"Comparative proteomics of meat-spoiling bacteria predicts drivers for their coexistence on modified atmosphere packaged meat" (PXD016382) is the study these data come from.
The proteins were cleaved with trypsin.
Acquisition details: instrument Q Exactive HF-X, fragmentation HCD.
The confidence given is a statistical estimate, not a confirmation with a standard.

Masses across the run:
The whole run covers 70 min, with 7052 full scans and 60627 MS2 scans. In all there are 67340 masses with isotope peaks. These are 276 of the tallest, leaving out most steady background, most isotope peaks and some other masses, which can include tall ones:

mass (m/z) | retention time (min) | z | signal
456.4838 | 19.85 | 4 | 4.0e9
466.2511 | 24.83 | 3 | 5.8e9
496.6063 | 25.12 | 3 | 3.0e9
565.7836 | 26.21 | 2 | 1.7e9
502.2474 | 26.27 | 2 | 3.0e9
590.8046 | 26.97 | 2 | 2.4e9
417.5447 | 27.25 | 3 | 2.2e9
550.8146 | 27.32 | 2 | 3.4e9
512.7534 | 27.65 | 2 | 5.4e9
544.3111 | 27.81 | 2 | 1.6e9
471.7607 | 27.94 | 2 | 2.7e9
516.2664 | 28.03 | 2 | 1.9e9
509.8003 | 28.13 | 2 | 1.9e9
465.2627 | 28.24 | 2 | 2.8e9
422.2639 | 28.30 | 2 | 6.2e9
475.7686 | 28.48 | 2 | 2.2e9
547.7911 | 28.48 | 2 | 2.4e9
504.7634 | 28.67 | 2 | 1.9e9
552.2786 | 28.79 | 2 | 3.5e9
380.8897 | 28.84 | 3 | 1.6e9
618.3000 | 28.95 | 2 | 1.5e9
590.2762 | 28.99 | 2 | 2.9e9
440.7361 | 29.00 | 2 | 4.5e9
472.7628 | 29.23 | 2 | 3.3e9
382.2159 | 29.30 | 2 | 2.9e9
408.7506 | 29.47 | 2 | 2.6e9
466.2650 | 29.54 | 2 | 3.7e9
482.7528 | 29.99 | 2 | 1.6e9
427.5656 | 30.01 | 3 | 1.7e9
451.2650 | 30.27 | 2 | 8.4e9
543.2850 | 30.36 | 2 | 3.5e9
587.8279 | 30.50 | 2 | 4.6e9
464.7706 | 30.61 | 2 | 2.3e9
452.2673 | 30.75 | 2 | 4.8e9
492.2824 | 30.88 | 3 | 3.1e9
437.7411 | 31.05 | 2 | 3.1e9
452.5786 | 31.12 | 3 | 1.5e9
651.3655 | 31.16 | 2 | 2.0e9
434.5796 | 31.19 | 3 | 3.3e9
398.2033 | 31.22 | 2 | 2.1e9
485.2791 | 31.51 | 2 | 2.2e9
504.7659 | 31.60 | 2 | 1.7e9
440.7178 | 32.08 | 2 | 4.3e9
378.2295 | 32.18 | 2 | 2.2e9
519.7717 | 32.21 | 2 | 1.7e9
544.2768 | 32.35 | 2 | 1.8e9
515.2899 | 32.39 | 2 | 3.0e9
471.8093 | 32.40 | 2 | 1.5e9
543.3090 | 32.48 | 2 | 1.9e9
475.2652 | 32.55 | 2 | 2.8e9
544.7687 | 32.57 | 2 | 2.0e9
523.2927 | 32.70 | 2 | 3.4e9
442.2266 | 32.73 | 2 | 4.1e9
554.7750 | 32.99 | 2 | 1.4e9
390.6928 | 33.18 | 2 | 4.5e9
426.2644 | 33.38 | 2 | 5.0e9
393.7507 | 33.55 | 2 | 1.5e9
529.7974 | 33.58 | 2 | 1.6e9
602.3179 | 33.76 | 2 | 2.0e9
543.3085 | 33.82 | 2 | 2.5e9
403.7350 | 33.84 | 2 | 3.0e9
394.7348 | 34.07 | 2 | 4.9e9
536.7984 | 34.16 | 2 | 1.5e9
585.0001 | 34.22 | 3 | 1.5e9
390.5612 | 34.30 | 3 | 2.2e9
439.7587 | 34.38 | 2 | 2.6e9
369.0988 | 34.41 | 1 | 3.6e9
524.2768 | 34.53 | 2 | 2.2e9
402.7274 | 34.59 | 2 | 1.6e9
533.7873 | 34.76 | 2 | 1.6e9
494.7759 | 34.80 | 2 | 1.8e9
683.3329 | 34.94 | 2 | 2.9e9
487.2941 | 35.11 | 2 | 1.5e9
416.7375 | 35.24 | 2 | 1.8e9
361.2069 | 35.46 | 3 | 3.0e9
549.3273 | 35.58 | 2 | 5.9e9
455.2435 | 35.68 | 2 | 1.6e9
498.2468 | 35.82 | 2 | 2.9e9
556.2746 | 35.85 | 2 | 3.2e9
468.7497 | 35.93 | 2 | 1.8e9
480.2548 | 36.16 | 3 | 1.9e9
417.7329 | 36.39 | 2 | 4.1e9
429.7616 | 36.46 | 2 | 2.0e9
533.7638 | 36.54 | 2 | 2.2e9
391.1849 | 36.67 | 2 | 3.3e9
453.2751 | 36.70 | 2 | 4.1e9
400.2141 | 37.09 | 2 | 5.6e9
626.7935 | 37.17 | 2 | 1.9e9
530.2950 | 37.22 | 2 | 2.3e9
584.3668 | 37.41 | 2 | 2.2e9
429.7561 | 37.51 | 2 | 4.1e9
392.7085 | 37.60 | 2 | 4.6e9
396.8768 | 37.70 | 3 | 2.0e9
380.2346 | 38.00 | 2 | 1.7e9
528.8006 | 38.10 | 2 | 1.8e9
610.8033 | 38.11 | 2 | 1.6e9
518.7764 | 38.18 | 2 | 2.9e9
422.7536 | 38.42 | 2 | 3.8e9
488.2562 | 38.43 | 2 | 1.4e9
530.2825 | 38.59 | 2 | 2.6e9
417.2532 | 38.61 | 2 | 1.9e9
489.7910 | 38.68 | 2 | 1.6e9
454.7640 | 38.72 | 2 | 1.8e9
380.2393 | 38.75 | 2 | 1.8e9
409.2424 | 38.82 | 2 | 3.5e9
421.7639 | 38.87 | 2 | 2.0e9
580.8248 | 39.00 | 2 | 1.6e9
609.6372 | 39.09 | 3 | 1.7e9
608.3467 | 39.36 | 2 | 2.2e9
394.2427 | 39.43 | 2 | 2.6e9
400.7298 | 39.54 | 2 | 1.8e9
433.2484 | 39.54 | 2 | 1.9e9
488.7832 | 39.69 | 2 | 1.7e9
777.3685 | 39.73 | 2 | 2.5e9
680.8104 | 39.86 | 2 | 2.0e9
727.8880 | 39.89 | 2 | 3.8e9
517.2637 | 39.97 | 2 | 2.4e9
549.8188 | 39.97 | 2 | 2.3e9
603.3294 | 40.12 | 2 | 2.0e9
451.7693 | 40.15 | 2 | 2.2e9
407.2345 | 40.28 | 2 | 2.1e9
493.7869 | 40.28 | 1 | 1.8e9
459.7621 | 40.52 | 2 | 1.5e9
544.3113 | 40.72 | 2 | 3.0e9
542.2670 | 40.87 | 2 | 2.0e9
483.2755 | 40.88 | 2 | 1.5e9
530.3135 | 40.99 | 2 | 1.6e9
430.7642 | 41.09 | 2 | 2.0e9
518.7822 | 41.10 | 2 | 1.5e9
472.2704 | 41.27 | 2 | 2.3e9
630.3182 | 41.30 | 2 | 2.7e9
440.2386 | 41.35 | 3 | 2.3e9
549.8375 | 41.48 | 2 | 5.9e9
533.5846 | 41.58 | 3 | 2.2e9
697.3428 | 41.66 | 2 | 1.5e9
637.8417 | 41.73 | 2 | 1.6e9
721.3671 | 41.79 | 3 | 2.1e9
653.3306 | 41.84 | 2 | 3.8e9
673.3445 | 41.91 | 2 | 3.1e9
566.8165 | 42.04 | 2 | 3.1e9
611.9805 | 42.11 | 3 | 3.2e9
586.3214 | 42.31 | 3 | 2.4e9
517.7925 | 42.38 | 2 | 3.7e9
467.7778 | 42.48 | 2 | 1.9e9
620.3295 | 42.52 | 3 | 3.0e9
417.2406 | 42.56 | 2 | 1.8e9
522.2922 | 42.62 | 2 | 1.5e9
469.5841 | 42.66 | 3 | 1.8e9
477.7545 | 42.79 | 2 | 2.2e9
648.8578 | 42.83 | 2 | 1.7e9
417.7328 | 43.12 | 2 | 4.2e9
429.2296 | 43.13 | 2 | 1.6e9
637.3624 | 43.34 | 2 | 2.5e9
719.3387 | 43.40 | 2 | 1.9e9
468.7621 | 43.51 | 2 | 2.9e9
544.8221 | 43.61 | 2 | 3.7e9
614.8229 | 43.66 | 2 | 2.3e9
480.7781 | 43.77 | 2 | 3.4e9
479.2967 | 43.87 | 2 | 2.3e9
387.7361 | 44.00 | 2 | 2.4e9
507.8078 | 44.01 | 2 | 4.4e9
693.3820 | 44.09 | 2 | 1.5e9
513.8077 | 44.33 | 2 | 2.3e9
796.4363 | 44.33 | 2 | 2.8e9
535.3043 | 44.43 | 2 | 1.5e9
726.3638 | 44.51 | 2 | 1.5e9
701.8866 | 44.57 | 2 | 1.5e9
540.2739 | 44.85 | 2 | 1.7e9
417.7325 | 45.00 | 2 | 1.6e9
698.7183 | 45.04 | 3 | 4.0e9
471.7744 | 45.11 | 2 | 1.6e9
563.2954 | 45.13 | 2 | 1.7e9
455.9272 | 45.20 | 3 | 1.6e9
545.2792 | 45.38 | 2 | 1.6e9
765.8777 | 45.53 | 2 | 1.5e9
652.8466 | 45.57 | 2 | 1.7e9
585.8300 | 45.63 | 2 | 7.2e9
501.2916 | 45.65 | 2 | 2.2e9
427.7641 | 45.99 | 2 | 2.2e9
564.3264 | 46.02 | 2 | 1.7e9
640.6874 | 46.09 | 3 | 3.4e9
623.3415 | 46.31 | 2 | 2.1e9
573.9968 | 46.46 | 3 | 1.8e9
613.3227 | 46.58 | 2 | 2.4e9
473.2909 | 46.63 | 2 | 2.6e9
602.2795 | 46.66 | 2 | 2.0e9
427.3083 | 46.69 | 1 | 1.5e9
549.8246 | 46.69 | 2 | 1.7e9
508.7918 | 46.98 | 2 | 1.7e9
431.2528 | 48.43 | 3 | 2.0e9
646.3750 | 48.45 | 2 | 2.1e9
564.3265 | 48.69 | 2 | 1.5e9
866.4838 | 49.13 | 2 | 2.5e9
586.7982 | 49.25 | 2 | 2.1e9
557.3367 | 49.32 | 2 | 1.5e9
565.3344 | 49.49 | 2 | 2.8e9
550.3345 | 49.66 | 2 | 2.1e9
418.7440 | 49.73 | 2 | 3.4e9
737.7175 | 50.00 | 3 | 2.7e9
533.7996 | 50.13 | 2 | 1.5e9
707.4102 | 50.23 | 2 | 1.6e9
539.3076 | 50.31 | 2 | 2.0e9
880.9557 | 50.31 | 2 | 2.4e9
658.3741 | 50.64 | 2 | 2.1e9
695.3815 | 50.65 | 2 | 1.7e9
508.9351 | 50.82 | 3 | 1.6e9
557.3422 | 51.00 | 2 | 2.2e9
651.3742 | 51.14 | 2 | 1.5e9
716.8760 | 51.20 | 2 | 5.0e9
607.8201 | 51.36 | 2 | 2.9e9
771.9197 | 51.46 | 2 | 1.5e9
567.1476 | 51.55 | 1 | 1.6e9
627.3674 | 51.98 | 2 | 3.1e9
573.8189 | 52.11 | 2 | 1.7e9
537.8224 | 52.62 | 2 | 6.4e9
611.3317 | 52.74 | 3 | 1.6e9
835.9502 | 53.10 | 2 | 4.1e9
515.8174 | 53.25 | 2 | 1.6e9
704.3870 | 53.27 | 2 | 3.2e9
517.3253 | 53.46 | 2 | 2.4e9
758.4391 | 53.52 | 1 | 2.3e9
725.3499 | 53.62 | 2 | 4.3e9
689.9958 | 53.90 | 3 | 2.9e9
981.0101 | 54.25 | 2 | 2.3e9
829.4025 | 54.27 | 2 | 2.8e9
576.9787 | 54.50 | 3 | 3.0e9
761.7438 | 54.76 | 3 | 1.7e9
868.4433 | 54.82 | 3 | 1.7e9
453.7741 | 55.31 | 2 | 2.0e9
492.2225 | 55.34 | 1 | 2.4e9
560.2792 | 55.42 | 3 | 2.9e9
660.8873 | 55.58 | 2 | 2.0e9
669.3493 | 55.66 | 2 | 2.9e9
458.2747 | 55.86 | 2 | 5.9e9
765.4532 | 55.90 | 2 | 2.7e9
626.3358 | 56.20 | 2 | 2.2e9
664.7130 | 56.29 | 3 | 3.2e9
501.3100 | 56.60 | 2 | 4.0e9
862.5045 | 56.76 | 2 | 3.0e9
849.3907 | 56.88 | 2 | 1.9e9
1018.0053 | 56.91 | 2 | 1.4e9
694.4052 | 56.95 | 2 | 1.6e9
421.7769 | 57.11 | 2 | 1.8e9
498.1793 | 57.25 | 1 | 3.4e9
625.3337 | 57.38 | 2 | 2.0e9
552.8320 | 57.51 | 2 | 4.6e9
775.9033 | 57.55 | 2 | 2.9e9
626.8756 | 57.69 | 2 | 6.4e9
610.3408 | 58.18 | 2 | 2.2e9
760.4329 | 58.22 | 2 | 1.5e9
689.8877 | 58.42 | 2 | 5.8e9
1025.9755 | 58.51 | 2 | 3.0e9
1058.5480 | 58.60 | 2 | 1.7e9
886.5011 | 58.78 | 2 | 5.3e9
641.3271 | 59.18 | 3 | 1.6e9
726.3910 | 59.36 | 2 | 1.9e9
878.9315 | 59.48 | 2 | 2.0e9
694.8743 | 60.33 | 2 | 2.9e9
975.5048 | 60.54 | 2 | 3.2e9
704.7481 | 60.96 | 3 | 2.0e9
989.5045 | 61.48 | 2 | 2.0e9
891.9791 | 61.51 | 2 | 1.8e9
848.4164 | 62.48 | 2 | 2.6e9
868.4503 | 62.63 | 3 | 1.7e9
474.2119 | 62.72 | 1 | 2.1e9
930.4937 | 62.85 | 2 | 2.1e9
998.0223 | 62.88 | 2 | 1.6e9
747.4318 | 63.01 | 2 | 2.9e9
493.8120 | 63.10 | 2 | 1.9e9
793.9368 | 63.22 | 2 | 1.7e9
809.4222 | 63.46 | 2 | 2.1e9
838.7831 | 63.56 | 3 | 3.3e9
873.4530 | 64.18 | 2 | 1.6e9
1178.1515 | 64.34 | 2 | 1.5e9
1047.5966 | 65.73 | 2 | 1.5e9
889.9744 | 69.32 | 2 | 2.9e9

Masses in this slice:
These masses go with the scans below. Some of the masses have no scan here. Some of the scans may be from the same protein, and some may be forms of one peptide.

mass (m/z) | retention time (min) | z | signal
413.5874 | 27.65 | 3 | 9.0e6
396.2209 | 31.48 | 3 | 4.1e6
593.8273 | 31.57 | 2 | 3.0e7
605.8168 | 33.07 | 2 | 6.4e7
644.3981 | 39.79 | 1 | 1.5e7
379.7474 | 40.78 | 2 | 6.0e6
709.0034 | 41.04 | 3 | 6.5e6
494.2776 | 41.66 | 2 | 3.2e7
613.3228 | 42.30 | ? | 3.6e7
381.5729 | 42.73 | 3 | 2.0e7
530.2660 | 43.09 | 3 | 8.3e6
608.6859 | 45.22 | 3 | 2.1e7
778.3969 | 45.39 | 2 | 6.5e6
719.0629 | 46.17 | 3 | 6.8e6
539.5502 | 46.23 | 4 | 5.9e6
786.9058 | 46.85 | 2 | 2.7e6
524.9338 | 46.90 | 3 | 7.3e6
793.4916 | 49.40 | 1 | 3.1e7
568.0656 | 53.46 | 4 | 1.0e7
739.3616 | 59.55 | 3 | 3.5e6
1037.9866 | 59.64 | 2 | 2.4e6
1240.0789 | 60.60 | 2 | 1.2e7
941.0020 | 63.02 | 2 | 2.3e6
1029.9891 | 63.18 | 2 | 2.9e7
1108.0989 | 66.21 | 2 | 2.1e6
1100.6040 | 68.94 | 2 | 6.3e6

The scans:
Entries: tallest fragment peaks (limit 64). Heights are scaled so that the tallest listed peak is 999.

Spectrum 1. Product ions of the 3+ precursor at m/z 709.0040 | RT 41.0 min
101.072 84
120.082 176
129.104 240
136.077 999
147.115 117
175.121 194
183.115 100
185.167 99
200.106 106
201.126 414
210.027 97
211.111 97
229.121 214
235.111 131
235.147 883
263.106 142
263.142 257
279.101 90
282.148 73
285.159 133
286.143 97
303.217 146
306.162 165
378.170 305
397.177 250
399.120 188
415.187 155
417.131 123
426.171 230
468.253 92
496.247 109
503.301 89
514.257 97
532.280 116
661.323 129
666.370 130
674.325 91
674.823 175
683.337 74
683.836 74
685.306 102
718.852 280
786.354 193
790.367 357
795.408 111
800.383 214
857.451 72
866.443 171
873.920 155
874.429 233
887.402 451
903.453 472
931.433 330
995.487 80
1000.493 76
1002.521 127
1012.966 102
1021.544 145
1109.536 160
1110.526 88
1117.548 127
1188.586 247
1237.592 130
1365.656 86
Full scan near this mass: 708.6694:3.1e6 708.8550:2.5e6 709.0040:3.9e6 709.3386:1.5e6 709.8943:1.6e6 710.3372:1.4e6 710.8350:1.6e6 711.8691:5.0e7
Proposed peptide: VYDFYAQQNEAEYAEKR via the M+1 peak
Reliability: almost certain
Peaks accounted for: imm Y = 136.077; a(2) = 235.147; b(7) = 887.402; y(15)(2+) = 931.433; b(3) = 378.170; y(12)(2+) = 718.852; b(2) = 263.142; y(14)(2+) 13C = 874.429; int YDF = 426.171; y(13)(2+) = 800.383; y(1) = 175.121; imm F = 120.082; y(11)-NH3(2+) = 674.823; y(7) = 866.443; y(9) = 1109.536; y(14)(2+) = 873.920; y(2) = 303.217; int DF = 263.106; int YA = 235.111; y(10) = 1237.592; y(5) = 666.370; y(6) = 795.408; int AQ = 200.106; y(16)(2+) = 1012.966; y(11)-H2O(2+) = 674.325; int YD = 279.101; y(4) = 503.301; y(11) = 1365.656; imm Q = 101.072; y(8) = 995.487; y(11)(2+) 13C = 683.836; y(11)(2+) = 683.337

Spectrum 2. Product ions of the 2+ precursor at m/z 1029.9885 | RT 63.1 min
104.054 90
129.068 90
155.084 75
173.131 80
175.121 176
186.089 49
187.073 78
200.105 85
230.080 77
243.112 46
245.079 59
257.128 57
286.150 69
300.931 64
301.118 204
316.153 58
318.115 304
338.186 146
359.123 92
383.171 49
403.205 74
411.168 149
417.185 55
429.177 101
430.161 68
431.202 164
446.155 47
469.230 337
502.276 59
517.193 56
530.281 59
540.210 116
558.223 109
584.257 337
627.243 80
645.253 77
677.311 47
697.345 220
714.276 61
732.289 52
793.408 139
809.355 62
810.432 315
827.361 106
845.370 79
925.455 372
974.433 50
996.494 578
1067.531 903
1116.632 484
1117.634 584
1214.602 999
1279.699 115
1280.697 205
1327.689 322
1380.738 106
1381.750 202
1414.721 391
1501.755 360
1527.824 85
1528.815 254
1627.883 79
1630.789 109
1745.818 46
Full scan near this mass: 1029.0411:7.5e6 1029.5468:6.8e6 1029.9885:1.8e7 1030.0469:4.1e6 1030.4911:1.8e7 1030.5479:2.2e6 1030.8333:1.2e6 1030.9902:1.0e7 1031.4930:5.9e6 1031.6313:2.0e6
Proposed peptide: GAAGGDESSLFAADLLDMYR
Reliability: almost certain
Peaks accounted for: y(10) = 1214.602; y(9) = 1067.531; y(8) = 996.494; y(12) = 1414.721; y(7) = 925.455; y(13) = 1501.755; y(4) = 584.257; y(3) = 469.230; y(11) = 1327.689; y(6) = 810.432; y(5) = 697.345; int AGGD = 301.118; y(1) = 175.121; b(6)-H2O = 411.168; y(2) = 338.186; y(6)-NH3 = 793.408; b(7)-H2O = 540.210; b(7) = 558.223; y(14) = 1630.789; b(10)-H2O = 827.361; b(6) = 429.177; int GGDE = 359.123; b(2) = 129.068; imm M = 104.054; b(3) = 200.105; b(8)-H2O = 627.243; b(10) = 845.370; int GGD = 230.080; b(8) = 645.253; b(9)-H2O = 714.276; int DE = 245.079; b(4) = 257.128; b(9) = 732.289; b(11)-H2O = 974.433; int AGG = 186.089; y(15) = 1745.818
Probably co-isolated: GEMIVFTYPLIGNYGINR/2 at m/z 1029.04, with b(2) = 187.073; b(3) = 318.115; b(4) = 431.202; y(10) = 1116.632; y(11) = 1279.699; y(12) = 1380.738; y(13) = 1527.824

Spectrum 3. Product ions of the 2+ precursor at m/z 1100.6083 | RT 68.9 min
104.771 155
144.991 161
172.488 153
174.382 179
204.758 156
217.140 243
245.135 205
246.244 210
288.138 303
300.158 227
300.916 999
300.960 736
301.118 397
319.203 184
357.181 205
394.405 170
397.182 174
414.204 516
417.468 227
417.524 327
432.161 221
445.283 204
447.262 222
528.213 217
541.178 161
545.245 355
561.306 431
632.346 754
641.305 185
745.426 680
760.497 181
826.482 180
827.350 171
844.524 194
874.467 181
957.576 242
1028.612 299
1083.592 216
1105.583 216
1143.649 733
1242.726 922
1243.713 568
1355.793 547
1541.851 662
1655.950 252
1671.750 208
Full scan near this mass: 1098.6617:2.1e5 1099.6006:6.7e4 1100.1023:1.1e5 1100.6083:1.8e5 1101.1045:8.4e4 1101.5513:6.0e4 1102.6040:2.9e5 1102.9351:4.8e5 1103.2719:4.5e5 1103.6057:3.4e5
Proposed peptide: IMNGELGEIVDALVIANQTAK via the M+1 peak
Reliability: almost certain
Peaks accounted for: y(12) = 1242.726; y(6) = 632.346; y(11) = 1143.649; y(7) = 745.426; y(15) = 1541.851; y(13) = 1355.793; int NGEL = 414.204; y(5) = 561.306; int NGE = 301.118; b(5) = 545.245; y(10) = 1028.612; a(2) = 217.140; y(9) = 957.576; int GEL = 300.158; y(4) = 447.262; int MNGE = 432.161; b(5)-NH3 = 528.213; b(2) = 245.135; int GELG = 357.181; b(6)-NH3 = 641.305; y(3) = 319.203; y(8)-H2O = 826.482; b(8)-NH3 = 827.350

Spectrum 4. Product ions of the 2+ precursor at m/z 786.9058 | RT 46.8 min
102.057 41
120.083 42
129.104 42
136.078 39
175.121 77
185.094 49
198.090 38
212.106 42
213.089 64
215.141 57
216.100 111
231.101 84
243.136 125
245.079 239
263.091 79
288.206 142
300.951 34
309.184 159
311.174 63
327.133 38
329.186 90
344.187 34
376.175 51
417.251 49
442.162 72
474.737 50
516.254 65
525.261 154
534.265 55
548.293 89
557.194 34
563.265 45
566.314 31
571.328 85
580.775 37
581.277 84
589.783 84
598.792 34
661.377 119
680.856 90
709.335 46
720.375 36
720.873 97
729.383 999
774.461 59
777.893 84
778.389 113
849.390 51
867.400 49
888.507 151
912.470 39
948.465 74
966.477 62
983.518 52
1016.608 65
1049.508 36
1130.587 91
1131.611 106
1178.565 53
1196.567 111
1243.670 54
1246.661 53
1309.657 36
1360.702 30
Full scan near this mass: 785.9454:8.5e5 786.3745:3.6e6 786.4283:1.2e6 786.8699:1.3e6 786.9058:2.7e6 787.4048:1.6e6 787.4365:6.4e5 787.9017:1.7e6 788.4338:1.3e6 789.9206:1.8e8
Proposed peptide: DPNDDKNIIMEIR
Reliability: highly likely
Peaks accounted for: y(12)(2+) = 729.383; y(7) = 888.507; y(2) = 288.206; int EI = 243.136; y(5) = 661.377; precursor-NH3(2+) = 778.389; y(12)-NH3(2+) = 720.873; y(11)(2+) = 680.856; y(4) = 548.293; precursor-H2O(2+) = 777.893; y(1) = 175.121; b(4) = 442.162; y(8) = 1016.608; b(2) = 213.089; y(6) = 774.461; int EI-CO = 215.141; y(10) = 1246.661; y(3) = 417.251; a(2) = 185.094; int PN = 212.106; imm E = 102.057; b(3) = 327.133; y(12)-H2O(2+) = 720.375; b(5) = 557.194; y(9)(2+) = 566.314; y(11) = 1360.702
Probably co-isolated: EGGHTVGAGTVTEIED/2 at m/z 786.37, with y(2) = 263.091; y(3) = 376.175; b(6) = 581.277; b(8) = 709.335; b(10) = 867.400; b(11) = 966.477; b(13) = 1196.567; b(14) = 1309.657

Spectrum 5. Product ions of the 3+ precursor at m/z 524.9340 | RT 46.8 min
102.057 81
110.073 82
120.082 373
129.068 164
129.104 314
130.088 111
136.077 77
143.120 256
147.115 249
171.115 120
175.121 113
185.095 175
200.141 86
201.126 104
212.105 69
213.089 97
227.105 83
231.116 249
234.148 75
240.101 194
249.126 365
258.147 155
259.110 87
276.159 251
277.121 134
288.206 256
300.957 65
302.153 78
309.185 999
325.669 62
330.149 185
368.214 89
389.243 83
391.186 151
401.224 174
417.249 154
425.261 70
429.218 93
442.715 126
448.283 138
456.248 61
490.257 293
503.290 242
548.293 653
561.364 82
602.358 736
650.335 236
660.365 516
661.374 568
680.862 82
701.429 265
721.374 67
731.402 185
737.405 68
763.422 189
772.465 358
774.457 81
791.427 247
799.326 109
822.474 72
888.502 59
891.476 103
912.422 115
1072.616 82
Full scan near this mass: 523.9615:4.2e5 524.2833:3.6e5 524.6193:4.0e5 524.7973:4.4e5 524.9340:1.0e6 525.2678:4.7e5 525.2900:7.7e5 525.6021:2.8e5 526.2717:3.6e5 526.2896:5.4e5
Same neutral mass as scan 4, at another charge and at about the same time. The peaks in common include that scan's y(1), y(2), y(3), y(4), y(5), y(6), y(7) and y(11)(2+).
Proposed peptide: DPNDDKNIIMEIR
Reliability: almost certain
Peaks accounted for: y(4) = 548.293; y(5) = 661.374; y(2) = 288.206; a(2) = 185.095; y(3) = 417.249; b(8) = 912.422; y(1) = 175.121; b(7) = 799.326; b(2) = 213.089; y(11)(2+) = 680.862; imm E = 102.057; y(6) = 774.457; y(7) = 888.502
Probably co-isolated: EFAVVNLEK/2 at m/z 524.79, with y(1) = 147.115; y(2) = 276.159; b(2) = 277.121; y(3) = 389.243; y(4) = 503.290; y(5) = 602.358; y(6) = 701.429; y(7) = 772.465

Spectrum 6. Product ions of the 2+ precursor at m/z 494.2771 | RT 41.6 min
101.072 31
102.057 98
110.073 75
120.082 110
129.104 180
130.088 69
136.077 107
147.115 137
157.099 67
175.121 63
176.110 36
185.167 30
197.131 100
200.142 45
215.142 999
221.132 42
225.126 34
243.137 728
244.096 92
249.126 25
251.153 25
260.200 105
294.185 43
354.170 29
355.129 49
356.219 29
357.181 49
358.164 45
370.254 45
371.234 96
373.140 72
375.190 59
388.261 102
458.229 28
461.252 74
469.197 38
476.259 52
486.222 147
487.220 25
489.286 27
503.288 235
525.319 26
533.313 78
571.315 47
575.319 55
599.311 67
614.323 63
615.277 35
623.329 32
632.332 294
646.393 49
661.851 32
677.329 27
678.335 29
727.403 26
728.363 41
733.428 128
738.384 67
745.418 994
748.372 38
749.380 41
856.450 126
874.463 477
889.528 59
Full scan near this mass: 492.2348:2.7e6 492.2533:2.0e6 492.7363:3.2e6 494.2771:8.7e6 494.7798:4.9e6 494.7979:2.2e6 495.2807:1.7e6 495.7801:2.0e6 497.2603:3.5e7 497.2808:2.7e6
Proposed peptide: IELEDQLK
Reliability: almost certain
Peaks accounted for: a(2) = 215.142; y(6) = 745.418; b(2) = 243.137; y(7) = 874.463; y(5) = 632.332; y(4) = 503.288; y(1)-H2O = 129.104; int LEDQ = 486.222; y(1) = 147.115; y(7)-H2O = 856.450; y(2) = 260.200; y(3) = 388.261; imm E = 102.057; y(3)-NH3 = 371.234; int DQ = 244.096; int EDQ = 373.140; y(1)-NH3 = 130.088; y(5)-H2O = 614.323; int EDQ-H2O = 355.129; int DQL = 357.181; int LED = 358.164; b(2)-H2O = 225.126; imm Q = 101.072; b(3) = 356.219; y(6)-H2O = 727.403

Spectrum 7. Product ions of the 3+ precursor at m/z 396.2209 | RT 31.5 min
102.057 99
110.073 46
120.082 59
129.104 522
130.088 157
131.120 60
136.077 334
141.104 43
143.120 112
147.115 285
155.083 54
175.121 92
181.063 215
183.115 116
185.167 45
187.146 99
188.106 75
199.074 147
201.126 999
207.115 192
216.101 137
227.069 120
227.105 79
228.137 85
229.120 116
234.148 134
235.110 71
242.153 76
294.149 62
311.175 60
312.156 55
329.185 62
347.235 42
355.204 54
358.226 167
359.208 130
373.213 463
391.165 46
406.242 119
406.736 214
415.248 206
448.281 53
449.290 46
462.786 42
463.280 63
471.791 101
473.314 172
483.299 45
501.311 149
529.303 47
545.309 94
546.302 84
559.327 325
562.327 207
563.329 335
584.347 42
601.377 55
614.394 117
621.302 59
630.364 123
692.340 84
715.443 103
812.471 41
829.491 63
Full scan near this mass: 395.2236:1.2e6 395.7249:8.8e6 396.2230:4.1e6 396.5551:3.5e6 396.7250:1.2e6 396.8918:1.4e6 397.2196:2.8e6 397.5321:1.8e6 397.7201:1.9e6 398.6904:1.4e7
Proposed peptide: EDLNTLKPEK
Reliability: almost certain
Peaks accounted for: y(1)-H2O = 129.104; y(3) = 373.213; y(1) = 147.115; y(7)-NH3(2+) = 406.736; y(7)(2+) = 415.248; y(6)(2+) = 358.226; y(1)-NH3 = 130.088; y(4) = 501.311; b(2)-H2O = 227.069; y(7)-H2O(2+) = 406.242; y(5) = 614.394; y(6) = 715.443; y(8)(2+) = 471.791; a(1) = 102.057; y(4)-H2O(2+) = 242.153; y(8)-NH3(2+) = 463.280; y(7) = 829.491; int LNT = 329.185; int LNT-H2O = 311.175; y(3)-H2O = 355.204; y(9)(2+) = 529.303; y(4)-H2O = 483.299; y(8)-H2O(2+) = 462.786

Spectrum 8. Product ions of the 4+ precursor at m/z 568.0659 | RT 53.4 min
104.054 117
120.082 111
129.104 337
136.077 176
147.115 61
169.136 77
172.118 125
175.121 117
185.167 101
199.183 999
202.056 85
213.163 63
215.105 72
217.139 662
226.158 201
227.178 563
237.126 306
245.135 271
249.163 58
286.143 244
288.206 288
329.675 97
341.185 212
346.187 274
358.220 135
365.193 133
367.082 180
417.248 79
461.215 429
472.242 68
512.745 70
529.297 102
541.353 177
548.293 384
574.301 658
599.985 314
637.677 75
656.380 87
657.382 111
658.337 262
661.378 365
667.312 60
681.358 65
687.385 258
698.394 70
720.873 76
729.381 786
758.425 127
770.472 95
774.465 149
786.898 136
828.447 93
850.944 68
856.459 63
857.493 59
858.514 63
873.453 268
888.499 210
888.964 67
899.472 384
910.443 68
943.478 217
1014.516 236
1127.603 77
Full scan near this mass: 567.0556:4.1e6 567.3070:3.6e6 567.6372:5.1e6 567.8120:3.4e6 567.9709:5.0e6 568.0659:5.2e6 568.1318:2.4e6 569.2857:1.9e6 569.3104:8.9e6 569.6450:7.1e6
Proposed peptide: ILMLPKDPNDDKNIIMEIR via the M+1 peak
Reliability: almost certain
Peaks accounted for: a(2) = 199.183; y(12)(2+) = 729.381; int LM-CO = 217.139; b(2) = 227.178; y(4) = 548.293; y(15)(2+) = 899.472; y(5) = 661.378; y(15)(3+) = 599.985; y(2) = 288.206; int LM = 245.135; int PKD = 341.185; int PK = 226.158; y(6) = 774.465; y(13)(2+) = 786.898; b(3) = 358.220; y(1) = 175.121; imm M = 104.054; y(3) = 417.248; y(12)-NH3(2+) = 720.873; y(16)(3+) = 637.677; y(14)(2+) = 850.944; y(17)(3+) = 681.358; int PKDPND = 667.312

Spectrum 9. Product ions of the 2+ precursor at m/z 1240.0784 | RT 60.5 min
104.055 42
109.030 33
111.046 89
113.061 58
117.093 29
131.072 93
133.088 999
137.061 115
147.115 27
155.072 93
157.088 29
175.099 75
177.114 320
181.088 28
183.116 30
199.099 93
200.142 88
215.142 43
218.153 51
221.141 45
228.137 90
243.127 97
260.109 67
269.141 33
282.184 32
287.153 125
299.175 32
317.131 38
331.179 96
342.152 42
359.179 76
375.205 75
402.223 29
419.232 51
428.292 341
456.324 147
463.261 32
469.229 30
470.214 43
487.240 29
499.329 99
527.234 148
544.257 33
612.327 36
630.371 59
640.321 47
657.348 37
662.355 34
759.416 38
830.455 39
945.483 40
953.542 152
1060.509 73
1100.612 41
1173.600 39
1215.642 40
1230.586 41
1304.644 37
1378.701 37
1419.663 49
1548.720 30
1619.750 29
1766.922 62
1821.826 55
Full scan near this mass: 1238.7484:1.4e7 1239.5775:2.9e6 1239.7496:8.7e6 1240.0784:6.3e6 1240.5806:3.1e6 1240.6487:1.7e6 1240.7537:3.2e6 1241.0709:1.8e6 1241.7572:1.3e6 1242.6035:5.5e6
Proposed peptide: QVMQGISDAEDMLDDAEMAPLAK via the M+1 peak
Reliability: almost certain
Peaks accounted for: y(4) = 428.292; b(5)-NH3 = 527.234; y(5) = 499.329; b(2) = 228.137; a(2) = 200.142; b(3) = 359.179; y(10) = 1060.509; y(6) = 630.371; y(17) = 1821.826; y(2) = 218.153; y(13) = 1419.663; b(6)-NH3 = 640.321; b(4)-NH3 = 470.214; b(3)-NH3 = 342.152; imm M = 104.055; y(9) = 945.483; y(11) = 1173.600; y(8) = 830.455; y(7) = 759.416; int MQG = 317.131; b(6) = 657.348; y(12) = 1304.644; b(5) = 544.257; int APL = 282.184; int QGI = 299.175; y(14) = 1548.720; b(4)-H2O = 469.229; y(15) = 1619.750; b(4) = 487.240; y(1) = 147.115

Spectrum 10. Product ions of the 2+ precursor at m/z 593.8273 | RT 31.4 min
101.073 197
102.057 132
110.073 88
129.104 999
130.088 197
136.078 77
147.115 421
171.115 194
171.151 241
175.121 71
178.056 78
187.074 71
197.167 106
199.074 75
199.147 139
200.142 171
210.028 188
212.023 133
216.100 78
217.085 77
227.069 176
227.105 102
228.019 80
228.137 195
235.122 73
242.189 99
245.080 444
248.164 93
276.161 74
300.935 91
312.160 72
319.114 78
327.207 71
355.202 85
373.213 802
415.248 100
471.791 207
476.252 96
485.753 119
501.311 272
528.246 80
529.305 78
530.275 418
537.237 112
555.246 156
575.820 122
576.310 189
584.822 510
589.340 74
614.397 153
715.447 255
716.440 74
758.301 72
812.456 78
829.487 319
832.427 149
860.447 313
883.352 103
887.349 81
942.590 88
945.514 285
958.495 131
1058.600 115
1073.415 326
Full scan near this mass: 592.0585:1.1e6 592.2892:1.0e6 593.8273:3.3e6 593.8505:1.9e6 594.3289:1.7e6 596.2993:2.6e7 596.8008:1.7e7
The same neutral mass as scan 7, at another charge and at about the same time. Shared peaks include that scan's y(3), y(4), y(5), y(6), y(7), y(7)(2+), y(8)(2+) and y(9)(2+).
Proposed peptide: EDLNTLKPEK
Reliability: almost certain
Peaks accounted for: y(1)-H2O = 129.104; y(3) = 373.213; precursor-H2O(2+) = 584.822; b(2) = 245.080; y(1) = 147.115; y(7) = 829.487; y(4) = 501.311; y(6) = 715.447; y(8)(2+) = 471.791; y(1)-NH3 = 130.088; b(2)-H2O = 227.069; b(5)-H2O = 555.246; y(5) = 614.397; a(1) = 102.057; y(7)(2+) = 415.248; y(3)-H2O = 355.202; y(9)(2+) = 529.305; y(7)-NH3 = 812.456; a(2) = 217.085; y(2) = 276.161
Probably co-isolated: KIINEINASGK/2 at m/z 593.85, with b(2) = 242.189; y(5) = 476.252; y(6) = 589.340; y(8) = 832.427; y(9) = 945.514; y(10) = 1058.600

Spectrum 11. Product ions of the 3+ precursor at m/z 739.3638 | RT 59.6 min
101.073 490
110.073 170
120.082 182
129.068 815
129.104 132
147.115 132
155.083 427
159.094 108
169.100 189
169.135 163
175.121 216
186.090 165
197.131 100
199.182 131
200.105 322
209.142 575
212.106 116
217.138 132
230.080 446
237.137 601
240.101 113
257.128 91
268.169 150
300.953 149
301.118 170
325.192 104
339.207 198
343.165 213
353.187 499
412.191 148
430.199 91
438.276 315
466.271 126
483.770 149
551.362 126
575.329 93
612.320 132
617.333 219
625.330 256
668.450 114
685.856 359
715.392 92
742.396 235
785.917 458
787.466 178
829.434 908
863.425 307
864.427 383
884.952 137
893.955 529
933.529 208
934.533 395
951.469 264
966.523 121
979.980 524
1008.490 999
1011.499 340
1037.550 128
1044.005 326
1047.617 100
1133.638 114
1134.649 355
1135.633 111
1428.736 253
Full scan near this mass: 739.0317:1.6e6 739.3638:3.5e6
Proposed peptide: GAAGGDESSLFAADLLDMYRR via the M+1 peak
Reliability: almost certain
Peaks accounted for: y(18)(2+) = 1008.490; y(14)(2+) = 829.434; b(2) = 129.068; y(15)(2+) = 893.955; y(17)(2+) = 979.980; a(2) = 101.073; y(13)(2+) = 785.917; int GGD = 230.080; y(11)(2+) = 685.856; y(19)(2+) = 1044.005; b(3) = 200.105; y(16)(2+) = 951.469; y(4) = 625.330; y(12)(2+) = 742.396; y(1) = 175.121; imm F = 120.082; int AGGD = 301.118; int AGG = 186.090; y(7)(2+) = 483.770; y(15)-H2O(2+) = 884.952; y(10)(2+) = 612.320; y(7) = 966.523; b(4) = 257.128

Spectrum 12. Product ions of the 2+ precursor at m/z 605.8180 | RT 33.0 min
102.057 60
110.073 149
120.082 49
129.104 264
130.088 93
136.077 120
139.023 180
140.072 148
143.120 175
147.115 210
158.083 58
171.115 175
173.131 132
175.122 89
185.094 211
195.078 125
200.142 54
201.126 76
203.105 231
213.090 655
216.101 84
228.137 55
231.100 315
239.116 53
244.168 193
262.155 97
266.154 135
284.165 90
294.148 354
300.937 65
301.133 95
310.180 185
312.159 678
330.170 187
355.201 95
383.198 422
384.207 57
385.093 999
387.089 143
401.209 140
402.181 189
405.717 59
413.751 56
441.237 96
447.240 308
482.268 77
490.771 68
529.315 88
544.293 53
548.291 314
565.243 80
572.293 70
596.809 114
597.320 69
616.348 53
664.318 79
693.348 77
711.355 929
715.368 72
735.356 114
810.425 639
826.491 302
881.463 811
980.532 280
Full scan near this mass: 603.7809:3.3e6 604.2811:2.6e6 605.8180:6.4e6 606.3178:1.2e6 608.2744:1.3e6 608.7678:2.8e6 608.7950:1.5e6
Proposed peptide: ETVAVYTHYK
Reliability: almost certain
Peaks accounted for: y(5) = 711.355; y(7) = 881.463; b(3)-H2O = 312.159; b(2)-H2O = 213.090; y(6) = 810.425; b(4)-H2O = 383.198; b(2) = 231.100; y(4) = 548.291; y(3) = 447.240; y(8) = 980.532; y(1)-H2O = 129.104; a(2) = 203.105; y(1) = 147.115; int YTH = 402.181; b(3) = 330.170; y(2) = 310.180; int VA = 171.115; int VA-CO = 143.120; imm H = 110.073; b(4) = 401.209; int TV-CO = 173.131; imm Y = 136.077; precursor-H2O(2+) = 596.809; y(7)(2+) = 441.237; int HY = 301.133; y(1)-NH3 = 130.088; y(5)-H2O = 693.348; b(5)-H2O = 482.268; int TV = 201.126; y(8)(2+) = 490.771; a(1) = 102.057; y(6)(2+) = 405.717; int TH = 239.116

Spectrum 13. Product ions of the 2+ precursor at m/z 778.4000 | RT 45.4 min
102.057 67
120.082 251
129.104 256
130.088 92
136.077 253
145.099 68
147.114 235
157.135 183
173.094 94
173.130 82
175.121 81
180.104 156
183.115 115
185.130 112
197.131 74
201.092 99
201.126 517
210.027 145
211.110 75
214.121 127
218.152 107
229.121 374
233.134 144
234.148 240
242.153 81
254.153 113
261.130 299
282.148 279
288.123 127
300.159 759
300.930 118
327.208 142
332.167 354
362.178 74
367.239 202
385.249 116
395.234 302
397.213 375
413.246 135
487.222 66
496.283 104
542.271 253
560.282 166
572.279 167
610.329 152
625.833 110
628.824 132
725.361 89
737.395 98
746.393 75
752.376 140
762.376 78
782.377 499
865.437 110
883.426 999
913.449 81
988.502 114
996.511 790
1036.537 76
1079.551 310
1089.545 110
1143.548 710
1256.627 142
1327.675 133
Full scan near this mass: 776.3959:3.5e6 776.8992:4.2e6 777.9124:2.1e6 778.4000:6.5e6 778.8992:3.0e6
Proposed peptide: EVAIM[Oxidation]ITGDNVYSK
Reliability: almost certain
Peaks accounted for: y(8) = 883.426; y(9) = 996.511; b(3) = 300.159; y(10) = 1143.548; a(2) = 201.126; y(7) = 782.377; y(3) = 397.213; b(2) = 229.121; int AIM[Oxidation] = 332.167; y(10)-CH4SO = 1079.551; b(4)-H2O = 395.234; int IM[Oxidation] = 261.130; b(3)-H2O = 282.148; y(1)-H2O = 129.104; imm Y = 136.077; b(5)-H2O = 542.271; y(2) = 234.148; y(1) = 147.114; int AI-CO = 157.135; y(10)(2+) = 572.279; b(5) = 560.282; y(5) = 610.329; int IM[Oxidation]-CO = 233.134; y(11) = 1256.627; b(4) = 413.246; y(12) = 1327.675; y(11)(2+) = 628.824; int NV = 214.121; a(4) = 385.249; int AI = 185.130; y(4) = 496.283; y(1)-NH3 = 130.088; y(6) = 725.361; b(2)-H2O = 211.110; precursor-CH4SO(2+) = 746.393; int M[Oxidation]IT = 362.178; a(1) = 102.057

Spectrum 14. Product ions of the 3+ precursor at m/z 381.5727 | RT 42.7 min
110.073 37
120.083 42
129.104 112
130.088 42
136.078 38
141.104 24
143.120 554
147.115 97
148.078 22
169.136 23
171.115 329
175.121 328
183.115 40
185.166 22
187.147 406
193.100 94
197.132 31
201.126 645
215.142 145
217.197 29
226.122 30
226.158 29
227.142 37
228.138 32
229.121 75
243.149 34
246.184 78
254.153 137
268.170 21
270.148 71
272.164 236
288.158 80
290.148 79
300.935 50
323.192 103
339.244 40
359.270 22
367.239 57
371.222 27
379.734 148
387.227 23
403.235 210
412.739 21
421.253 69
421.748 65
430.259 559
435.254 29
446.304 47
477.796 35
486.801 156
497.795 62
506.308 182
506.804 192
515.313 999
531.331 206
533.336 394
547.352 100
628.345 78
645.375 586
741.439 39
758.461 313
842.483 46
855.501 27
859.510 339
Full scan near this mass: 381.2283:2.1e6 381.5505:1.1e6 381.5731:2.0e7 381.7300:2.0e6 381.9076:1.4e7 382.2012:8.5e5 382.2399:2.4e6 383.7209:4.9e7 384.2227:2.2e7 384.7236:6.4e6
Proposed peptide: IGLTLNKLDR
Reliability: almost certain
Peaks accounted for: y(9)(2+) = 515.313; int LD-CO = 201.126; y(5) = 645.375; y(7)(2+) = 430.259; a(2) = 143.120; int LT-CO = 187.147; y(7) = 859.510; b(2) = 171.115; y(1) = 175.121; y(6) = 758.461; int GLT = 272.164; y(3) = 403.235; y(4) = 531.331; y(9)-NH3(2+) = 506.804; y(9)-H2O(2+) = 506.308; y(8)(2+) = 486.801; y(6)(2+) = 379.734; int LT = 215.142; int GLT-H2O = 254.153; y(5)(2+) = 323.192; y(2) = 290.148; y(5)-NH3 = 628.345; int LD = 229.121; y(7)-H2O(2+) = 421.253; y(7)-NH3(2+) = 421.748; b(4)-H2O = 367.239; y(7)-NH3 = 842.483; y(6)-NH3 = 741.439; y(8)-H2O(2+) = 477.796; int NK = 243.149; int LN = 228.138; int LT-H2O = 197.132; y(6)-NH3(2+) = 371.222

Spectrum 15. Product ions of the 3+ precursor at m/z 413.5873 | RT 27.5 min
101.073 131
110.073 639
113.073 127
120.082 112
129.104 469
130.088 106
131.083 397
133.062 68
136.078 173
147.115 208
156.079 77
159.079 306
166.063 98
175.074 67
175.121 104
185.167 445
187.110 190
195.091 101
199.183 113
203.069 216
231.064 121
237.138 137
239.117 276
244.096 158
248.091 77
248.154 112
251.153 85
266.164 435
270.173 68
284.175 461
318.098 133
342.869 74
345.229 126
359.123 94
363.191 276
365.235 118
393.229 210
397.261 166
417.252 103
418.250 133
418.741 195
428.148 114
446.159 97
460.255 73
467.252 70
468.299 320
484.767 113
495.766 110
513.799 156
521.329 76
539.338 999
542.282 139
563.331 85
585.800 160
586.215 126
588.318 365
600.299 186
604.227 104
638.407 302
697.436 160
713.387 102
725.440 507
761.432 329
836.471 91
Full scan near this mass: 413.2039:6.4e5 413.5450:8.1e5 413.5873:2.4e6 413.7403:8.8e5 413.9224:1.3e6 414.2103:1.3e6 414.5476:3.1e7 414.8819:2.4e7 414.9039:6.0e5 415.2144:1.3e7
Proposed peptide: LVHKPTGIM[Oxidation]VK
Reliability: highly likely
Peaks accounted for: imm H = 110.073; y(1)-H2O = 129.104; a(2) = 185.167; y(7) = 761.432; y(1) = 147.115; y(9)(2+) = 513.799; y(1)-NH3 = 130.088; y(5) = 563.331

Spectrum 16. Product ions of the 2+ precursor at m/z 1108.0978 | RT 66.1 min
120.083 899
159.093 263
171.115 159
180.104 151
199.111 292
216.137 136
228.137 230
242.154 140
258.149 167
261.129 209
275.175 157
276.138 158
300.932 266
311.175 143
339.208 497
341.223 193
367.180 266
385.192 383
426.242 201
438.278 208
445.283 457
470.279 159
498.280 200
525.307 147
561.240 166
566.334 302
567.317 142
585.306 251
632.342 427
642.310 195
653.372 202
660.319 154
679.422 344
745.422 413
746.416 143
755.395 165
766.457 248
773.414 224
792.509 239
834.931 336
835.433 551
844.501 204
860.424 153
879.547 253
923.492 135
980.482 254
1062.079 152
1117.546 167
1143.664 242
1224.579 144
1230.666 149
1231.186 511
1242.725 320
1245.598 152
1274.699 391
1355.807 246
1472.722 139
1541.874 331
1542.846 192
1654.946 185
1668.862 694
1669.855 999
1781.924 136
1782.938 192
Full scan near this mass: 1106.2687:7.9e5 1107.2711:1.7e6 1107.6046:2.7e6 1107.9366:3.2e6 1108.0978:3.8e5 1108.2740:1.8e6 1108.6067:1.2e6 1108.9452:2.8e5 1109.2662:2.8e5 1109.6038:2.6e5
Proposed peptide: IM[Oxidation]NGELGEIVDALVIANQTAK
Reliability: highly likely
Peaks accounted for: y(6) = 632.342; y(7) = 745.422; y(15) = 1541.874; y(12) = 1242.725; y(13) = 1355.807; y(11) = 1143.664; b(2) = 261.129; y(8) = 844.501; y(16) = 1654.946; b(5) = 561.240; b(3)-CH4SO = 311.175

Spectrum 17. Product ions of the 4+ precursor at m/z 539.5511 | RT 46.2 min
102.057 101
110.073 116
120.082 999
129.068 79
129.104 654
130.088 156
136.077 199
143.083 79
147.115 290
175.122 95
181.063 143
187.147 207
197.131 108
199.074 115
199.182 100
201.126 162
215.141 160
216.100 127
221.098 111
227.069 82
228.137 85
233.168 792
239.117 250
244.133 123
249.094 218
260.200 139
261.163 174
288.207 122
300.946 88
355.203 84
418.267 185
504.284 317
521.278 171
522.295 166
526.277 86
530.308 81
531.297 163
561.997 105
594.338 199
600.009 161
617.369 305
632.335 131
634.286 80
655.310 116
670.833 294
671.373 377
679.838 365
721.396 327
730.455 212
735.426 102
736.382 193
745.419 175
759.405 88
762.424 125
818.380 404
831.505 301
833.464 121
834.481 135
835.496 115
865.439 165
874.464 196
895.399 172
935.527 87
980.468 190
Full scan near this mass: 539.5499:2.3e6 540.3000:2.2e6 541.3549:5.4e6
Compared with scan 6, the neutral mass is about 1167.64 Da heavier. The peaks in common include scan 6's y(1), y(2), y(5), y(6) and y(7).
Proposed peptide: EDLNTLKPEKIELEDQLK
Reliability: almost certain
Peaks accounted for: y(1)-H2O = 129.104; y(11)(2+) = 671.373; y(1) = 147.115; y(7) = 874.464; y(6) = 745.419; y(15)(3+) = 600.009; y(1)-NH3 = 130.088; y(2) = 260.200; y(5) = 632.335; b(13)(2+) = 762.424; y(14)(3+) = 561.997; y(12)(2+) = 735.426; a(1) = 102.057; b(2)-H2O = 227.069
Probably co-isolated: AATLFQEGLK/2 at m/z 539.31, with b(2) = 143.083; b(3) = 244.133; y(6) = 721.396; y(7) = 834.481; y(8) = 935.527

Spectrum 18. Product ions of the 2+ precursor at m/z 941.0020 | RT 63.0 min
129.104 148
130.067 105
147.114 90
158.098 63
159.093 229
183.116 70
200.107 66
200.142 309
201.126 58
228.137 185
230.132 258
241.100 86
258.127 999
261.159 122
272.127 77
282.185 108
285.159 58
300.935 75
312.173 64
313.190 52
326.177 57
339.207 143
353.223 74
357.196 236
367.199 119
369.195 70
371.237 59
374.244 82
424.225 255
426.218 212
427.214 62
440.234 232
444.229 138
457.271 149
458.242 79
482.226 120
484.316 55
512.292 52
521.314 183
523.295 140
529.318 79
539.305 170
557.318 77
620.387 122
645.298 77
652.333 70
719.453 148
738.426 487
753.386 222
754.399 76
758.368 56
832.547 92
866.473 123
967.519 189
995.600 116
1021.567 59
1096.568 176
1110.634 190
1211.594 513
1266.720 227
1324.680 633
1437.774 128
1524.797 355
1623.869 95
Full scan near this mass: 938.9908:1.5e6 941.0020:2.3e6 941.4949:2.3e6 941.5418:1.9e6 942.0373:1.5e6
Proposed peptide: WAVSIIDETITEVGGYK
Reliability: almost certain
Peaks accounted for: b(2) = 258.127; y(12) = 1324.680; y(11) = 1211.594; y(14) = 1524.797; a(2) = 230.132; y(4) = 424.225; b(3) = 357.196; imm W = 159.093; y(7) = 753.386; b(4)-H2O = 426.218; y(9) = 967.519; y(10) = 1096.568; b(5)-H2O = 539.305; y(1)-H2O = 129.104; y(5) = 523.295; b(4) = 444.229; y(13) = 1437.774; y(8) = 866.473; y(3) = 367.199; y(15) = 1623.869; y(1) = 147.114; a(5) = 529.318; b(5) = 557.318; int SI-H2O = 183.116; y(6) = 652.333; int SI = 201.126

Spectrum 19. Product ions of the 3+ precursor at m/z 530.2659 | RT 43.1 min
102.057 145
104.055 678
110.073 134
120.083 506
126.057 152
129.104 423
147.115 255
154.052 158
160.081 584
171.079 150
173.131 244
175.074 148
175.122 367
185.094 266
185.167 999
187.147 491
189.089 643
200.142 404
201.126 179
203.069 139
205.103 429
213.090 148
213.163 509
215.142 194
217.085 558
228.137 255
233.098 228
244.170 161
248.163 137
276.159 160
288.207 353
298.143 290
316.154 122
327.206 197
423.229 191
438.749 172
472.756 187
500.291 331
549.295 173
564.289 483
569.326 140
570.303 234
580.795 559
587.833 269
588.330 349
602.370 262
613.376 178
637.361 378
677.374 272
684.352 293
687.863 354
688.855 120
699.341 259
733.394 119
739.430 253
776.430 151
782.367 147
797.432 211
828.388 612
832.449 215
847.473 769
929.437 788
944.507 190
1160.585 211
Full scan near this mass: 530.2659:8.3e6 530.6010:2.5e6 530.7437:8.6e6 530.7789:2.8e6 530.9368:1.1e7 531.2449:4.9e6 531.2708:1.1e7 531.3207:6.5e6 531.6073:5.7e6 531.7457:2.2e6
Relative to scan 4, the neutral mass is about 15.98 Da heavier. Recurring here: that scan's b(2), y(1) and y(2). Moved by the same mass, divided by the ion's charge: scan 4's y(11)(2+) to 688.855.
Proposed peptide: DPNDDKNIIM[Oxidation]EIR
Reliability: highly likely
Peaks accounted for: imm M = 104.055; y(4) = 564.289; y(1) = 175.122; y(2) = 288.207; y(4)-CH4SO = 500.291; y(5) = 677.374; a(2) = 185.094; y(5)-CH4SO = 613.376; b(2) = 213.090; imm E = 102.057; y(11)(2+) = 688.855
Probably co-isolated: MTEEFFEK/2 at m/z 530.74, with y(1) = 147.115; b(2) = 233.098; y(2) = 276.159; y(3) = 423.229; y(4) = 570.303; y(5) = 699.341; y(6) = 828.388; y(7) = 929.437

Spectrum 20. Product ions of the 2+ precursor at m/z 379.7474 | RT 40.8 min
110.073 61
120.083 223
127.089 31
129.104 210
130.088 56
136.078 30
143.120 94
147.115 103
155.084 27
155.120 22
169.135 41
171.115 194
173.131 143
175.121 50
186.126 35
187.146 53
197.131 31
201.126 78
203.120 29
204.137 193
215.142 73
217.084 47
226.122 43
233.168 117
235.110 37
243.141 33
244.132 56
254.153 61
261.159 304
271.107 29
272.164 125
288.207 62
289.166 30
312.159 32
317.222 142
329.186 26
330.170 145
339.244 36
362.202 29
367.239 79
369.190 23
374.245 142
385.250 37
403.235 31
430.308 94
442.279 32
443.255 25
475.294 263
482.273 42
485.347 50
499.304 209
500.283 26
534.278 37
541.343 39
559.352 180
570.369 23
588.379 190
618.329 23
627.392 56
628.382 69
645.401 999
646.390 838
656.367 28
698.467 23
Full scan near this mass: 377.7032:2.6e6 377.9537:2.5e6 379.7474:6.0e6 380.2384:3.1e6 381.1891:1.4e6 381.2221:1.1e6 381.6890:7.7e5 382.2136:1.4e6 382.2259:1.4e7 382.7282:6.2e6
Relative to scan 14, the neutral mass is about 384.22 Da lighter. The peaks in common include scan 14's b(2). Moved by the same mass: that scan's y(4) to 147.115 (y(1) here), y(5) to 261.159 (y(2) here), y(6) to 374.245 (y(3) here), y(7) to 475.294 (y(4) here).
Proposed peptide: IGLTLNK
Reliability: almost certain
Peaks accounted for: y(6) = 645.401; y(2) = 261.159; y(4) = 475.294; y(1)-H2O = 129.104; b(2) = 171.115; y(5) = 588.379; y(3) = 374.245; int GLT = 272.164; y(1) = 147.115; a(2) = 143.120; b(4)-H2O = 367.239; int GLT-H2O = 254.153; y(1)-NH3 = 130.088; y(2)-NH3 = 244.132; y(6)-H2O = 627.392; b(4) = 385.250; int TLN = 329.186; y(5)-H2O = 570.369

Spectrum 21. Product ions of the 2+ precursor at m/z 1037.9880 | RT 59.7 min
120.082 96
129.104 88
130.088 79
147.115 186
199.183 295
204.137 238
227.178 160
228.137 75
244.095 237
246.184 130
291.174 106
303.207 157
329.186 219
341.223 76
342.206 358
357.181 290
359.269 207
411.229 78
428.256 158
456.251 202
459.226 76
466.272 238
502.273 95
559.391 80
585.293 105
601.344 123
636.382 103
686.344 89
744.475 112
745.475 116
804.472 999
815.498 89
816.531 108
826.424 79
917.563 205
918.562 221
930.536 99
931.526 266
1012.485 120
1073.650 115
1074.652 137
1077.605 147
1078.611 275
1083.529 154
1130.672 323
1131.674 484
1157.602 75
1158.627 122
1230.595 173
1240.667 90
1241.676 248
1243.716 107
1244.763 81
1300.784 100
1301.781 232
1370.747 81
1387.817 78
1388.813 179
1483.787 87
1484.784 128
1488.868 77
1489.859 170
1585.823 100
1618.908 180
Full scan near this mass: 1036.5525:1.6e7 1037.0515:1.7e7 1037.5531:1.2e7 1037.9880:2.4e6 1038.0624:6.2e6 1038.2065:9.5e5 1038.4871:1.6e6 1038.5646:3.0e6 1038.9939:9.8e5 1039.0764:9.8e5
Relative to scan 2, the neutral mass is about 16.00 Da heavier. Moved by the same mass: scan 2's y(6) to 826.424, y(8) to 1012.485, y(9) to 1083.529, y(10) to 1230.595.
Proposed peptide: GAAGGDESSLFAADLLDM[Oxidation]YR
Reliability: about even
Peaks accounted for: y(10) = 1230.595; y(9) = 1083.529; y(8) = 1012.485; imm F = 120.082; y(6) = 826.424

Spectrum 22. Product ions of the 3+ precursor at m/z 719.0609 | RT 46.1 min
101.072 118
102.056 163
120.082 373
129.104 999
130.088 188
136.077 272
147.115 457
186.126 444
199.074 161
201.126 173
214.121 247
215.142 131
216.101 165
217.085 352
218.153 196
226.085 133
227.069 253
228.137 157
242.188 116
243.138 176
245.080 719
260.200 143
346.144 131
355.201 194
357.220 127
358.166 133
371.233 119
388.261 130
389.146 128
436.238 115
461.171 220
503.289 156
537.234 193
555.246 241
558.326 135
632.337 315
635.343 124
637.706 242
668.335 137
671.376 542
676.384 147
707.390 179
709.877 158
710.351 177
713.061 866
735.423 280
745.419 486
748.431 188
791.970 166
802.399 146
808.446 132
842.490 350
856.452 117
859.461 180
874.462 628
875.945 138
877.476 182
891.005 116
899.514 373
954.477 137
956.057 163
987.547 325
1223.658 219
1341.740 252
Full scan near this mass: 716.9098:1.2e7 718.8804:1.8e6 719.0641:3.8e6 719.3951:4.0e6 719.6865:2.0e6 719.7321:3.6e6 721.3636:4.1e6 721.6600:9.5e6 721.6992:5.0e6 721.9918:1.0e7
Same neutral mass as scan 17, in a different charge state and at about the same time. The peaks in common include that scan's y(1), y(2), y(5), y(6), y(7), y(11)(2+) and y(12)(2+).
Proposed peptide: EDLNTLKPEKIELEDQLK
Reliability: almost certain
Peaks accounted for: y(1)-H2O = 129.104; precursor-H2O(3+) = 713.061; b(2) = 245.080; y(7) = 874.462; y(11)(2+) = 671.376; y(6) = 745.419; y(1) = 147.115; y(15)(2+) = 899.514; a(2) = 217.085; y(14)(2+) = 842.490; y(8) = 987.547; y(5) = 632.337; y(12)(2+) = 735.423; b(2)-H2O = 227.069; y(11) = 1341.740; y(16)(3+) = 637.706; b(5)-H2O = 555.246; int KPE = 355.201; y(1)-NH3 = 130.088; int IE = 243.138; y(13)(2+) = 791.970; int NT = 216.101; a(1) = 102.056; y(16)(2+) = 956.057; int LN = 228.137; y(4) = 503.289; y(2) = 260.200; b(15)-NH3(2+) = 875.945; b(6)-H2O = 668.335; y(9)(2+) = 558.326; b(3) = 358.166; int TL = 215.142; y(3) = 388.261; y(3)-NH3 = 371.233; imm Q = 101.072; y(7)-H2O = 856.452; y(15)-NH3(2+) = 891.005; y(2)-H2O = 242.188

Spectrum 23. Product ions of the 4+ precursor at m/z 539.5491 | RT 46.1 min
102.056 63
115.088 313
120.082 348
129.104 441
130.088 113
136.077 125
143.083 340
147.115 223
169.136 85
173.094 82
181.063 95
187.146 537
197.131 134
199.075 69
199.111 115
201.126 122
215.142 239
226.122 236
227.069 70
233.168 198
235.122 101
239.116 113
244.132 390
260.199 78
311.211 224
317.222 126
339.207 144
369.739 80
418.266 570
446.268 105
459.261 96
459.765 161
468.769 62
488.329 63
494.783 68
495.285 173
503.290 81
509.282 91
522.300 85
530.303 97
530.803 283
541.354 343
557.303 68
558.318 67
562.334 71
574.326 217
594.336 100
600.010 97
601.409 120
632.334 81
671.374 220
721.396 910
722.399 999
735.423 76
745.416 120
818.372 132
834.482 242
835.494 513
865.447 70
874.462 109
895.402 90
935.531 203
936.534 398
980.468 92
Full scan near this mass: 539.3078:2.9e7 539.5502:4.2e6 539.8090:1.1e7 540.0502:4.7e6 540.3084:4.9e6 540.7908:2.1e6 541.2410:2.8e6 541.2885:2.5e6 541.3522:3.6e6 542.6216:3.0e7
Same neutral mass as scan 22, at another charge and at about the same time. The peaks in common include that scan's y(1), y(2), y(4), y(5), y(6), y(7), y(11)(2+) and y(12)(2+).
Proposed peptide: EDLNTLKPEKIELEDQLK
Reliability: highly likely
Peaks accounted for: y(1)-H2O = 129.104; y(1) = 147.115; y(11)(2+) = 671.374; y(6) = 745.416; y(1)-NH3 = 130.088; y(7) = 874.462; y(15)(3+) = 600.010; y(4) = 503.290; y(5) = 632.334; y(2) = 260.199; y(12)(2+) = 735.423; b(2)-H2O = 227.069; a(1) = 102.056
Probably co-isolated: AATLFQEGLK/2 at m/z 539.31, with b(2) = 143.083; b(3) = 244.132; y(3) = 317.222; y(4) = 446.268; y(5) = 574.326; y(6) = 721.396; y(7) = 834.482; y(8) = 935.531

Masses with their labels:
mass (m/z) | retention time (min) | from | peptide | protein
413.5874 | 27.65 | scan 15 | LVHKPTGIM[Oxidation]VK | prfA
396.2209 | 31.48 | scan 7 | EDLNTLKPEK | prfA
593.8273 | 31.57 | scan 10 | EDLNTLKPEK | prfA
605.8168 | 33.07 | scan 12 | ETVAVYTHYK | prfA
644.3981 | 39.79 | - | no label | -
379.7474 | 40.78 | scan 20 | IGLTLNK | prfA
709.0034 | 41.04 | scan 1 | VYDFYAQQNEAEYAEKR via the M+1 peak | prfA
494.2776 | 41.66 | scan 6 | IELEDQLK | prfA
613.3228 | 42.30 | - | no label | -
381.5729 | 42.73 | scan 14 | IGLTLNKLDR | prfA
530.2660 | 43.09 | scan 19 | DPNDDKNIIM[Oxidation]EIR | prfA
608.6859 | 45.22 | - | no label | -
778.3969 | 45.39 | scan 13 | EVAIM[Oxidation]ITGDNVYSK | prfA
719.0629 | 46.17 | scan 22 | EDLNTLKPEKIELEDQLK | prfA
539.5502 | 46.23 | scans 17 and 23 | EDLNTLKPEKIELEDQLK | prfA
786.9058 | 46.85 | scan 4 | DPNDDKNIIMEIR | prfA
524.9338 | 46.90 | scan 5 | DPNDDKNIIMEIR | prfA
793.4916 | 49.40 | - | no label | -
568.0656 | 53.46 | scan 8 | ILMLPKDPNDDKNIIMEIR via the M+1 peak | prfA
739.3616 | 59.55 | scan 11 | GAAGGDESSLFAADLLDMYRR via the M+1 peak | prfA
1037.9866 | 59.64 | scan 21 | GAAGGDESSLFAADLLDM[Oxidation]YR (uncertain) | prfA, if the peptide is right
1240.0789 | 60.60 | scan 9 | QVMQGISDAEDMLDDAEMAPLAK via the M+1 peak | prfA
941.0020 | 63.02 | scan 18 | WAVSIIDETITEVGGYK | prfA
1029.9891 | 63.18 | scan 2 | GAAGGDESSLFAADLLDMYR | prfA
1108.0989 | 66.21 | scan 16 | IM[Oxidation]NGELGEIVDALVIANQTAK | prfA
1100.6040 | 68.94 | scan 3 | IMNGELGEIVDALVIANQTAK via the M+1 peak | prfA

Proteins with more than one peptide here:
- Scans 1, 2, 3, 4, 5, 6, 7, 8, 9, 10, 11, 12, 13, 14, 15, 16, 17, 18, 19, 20, 22 and 23: 16 peptides of Peptide chain release factor 1 (prfA, A0AB35G212). These scans cover residues 46-136, 143-173, 244-254, 276-292 and 320-350 of its 357 residues. Scan 21 may belong here too.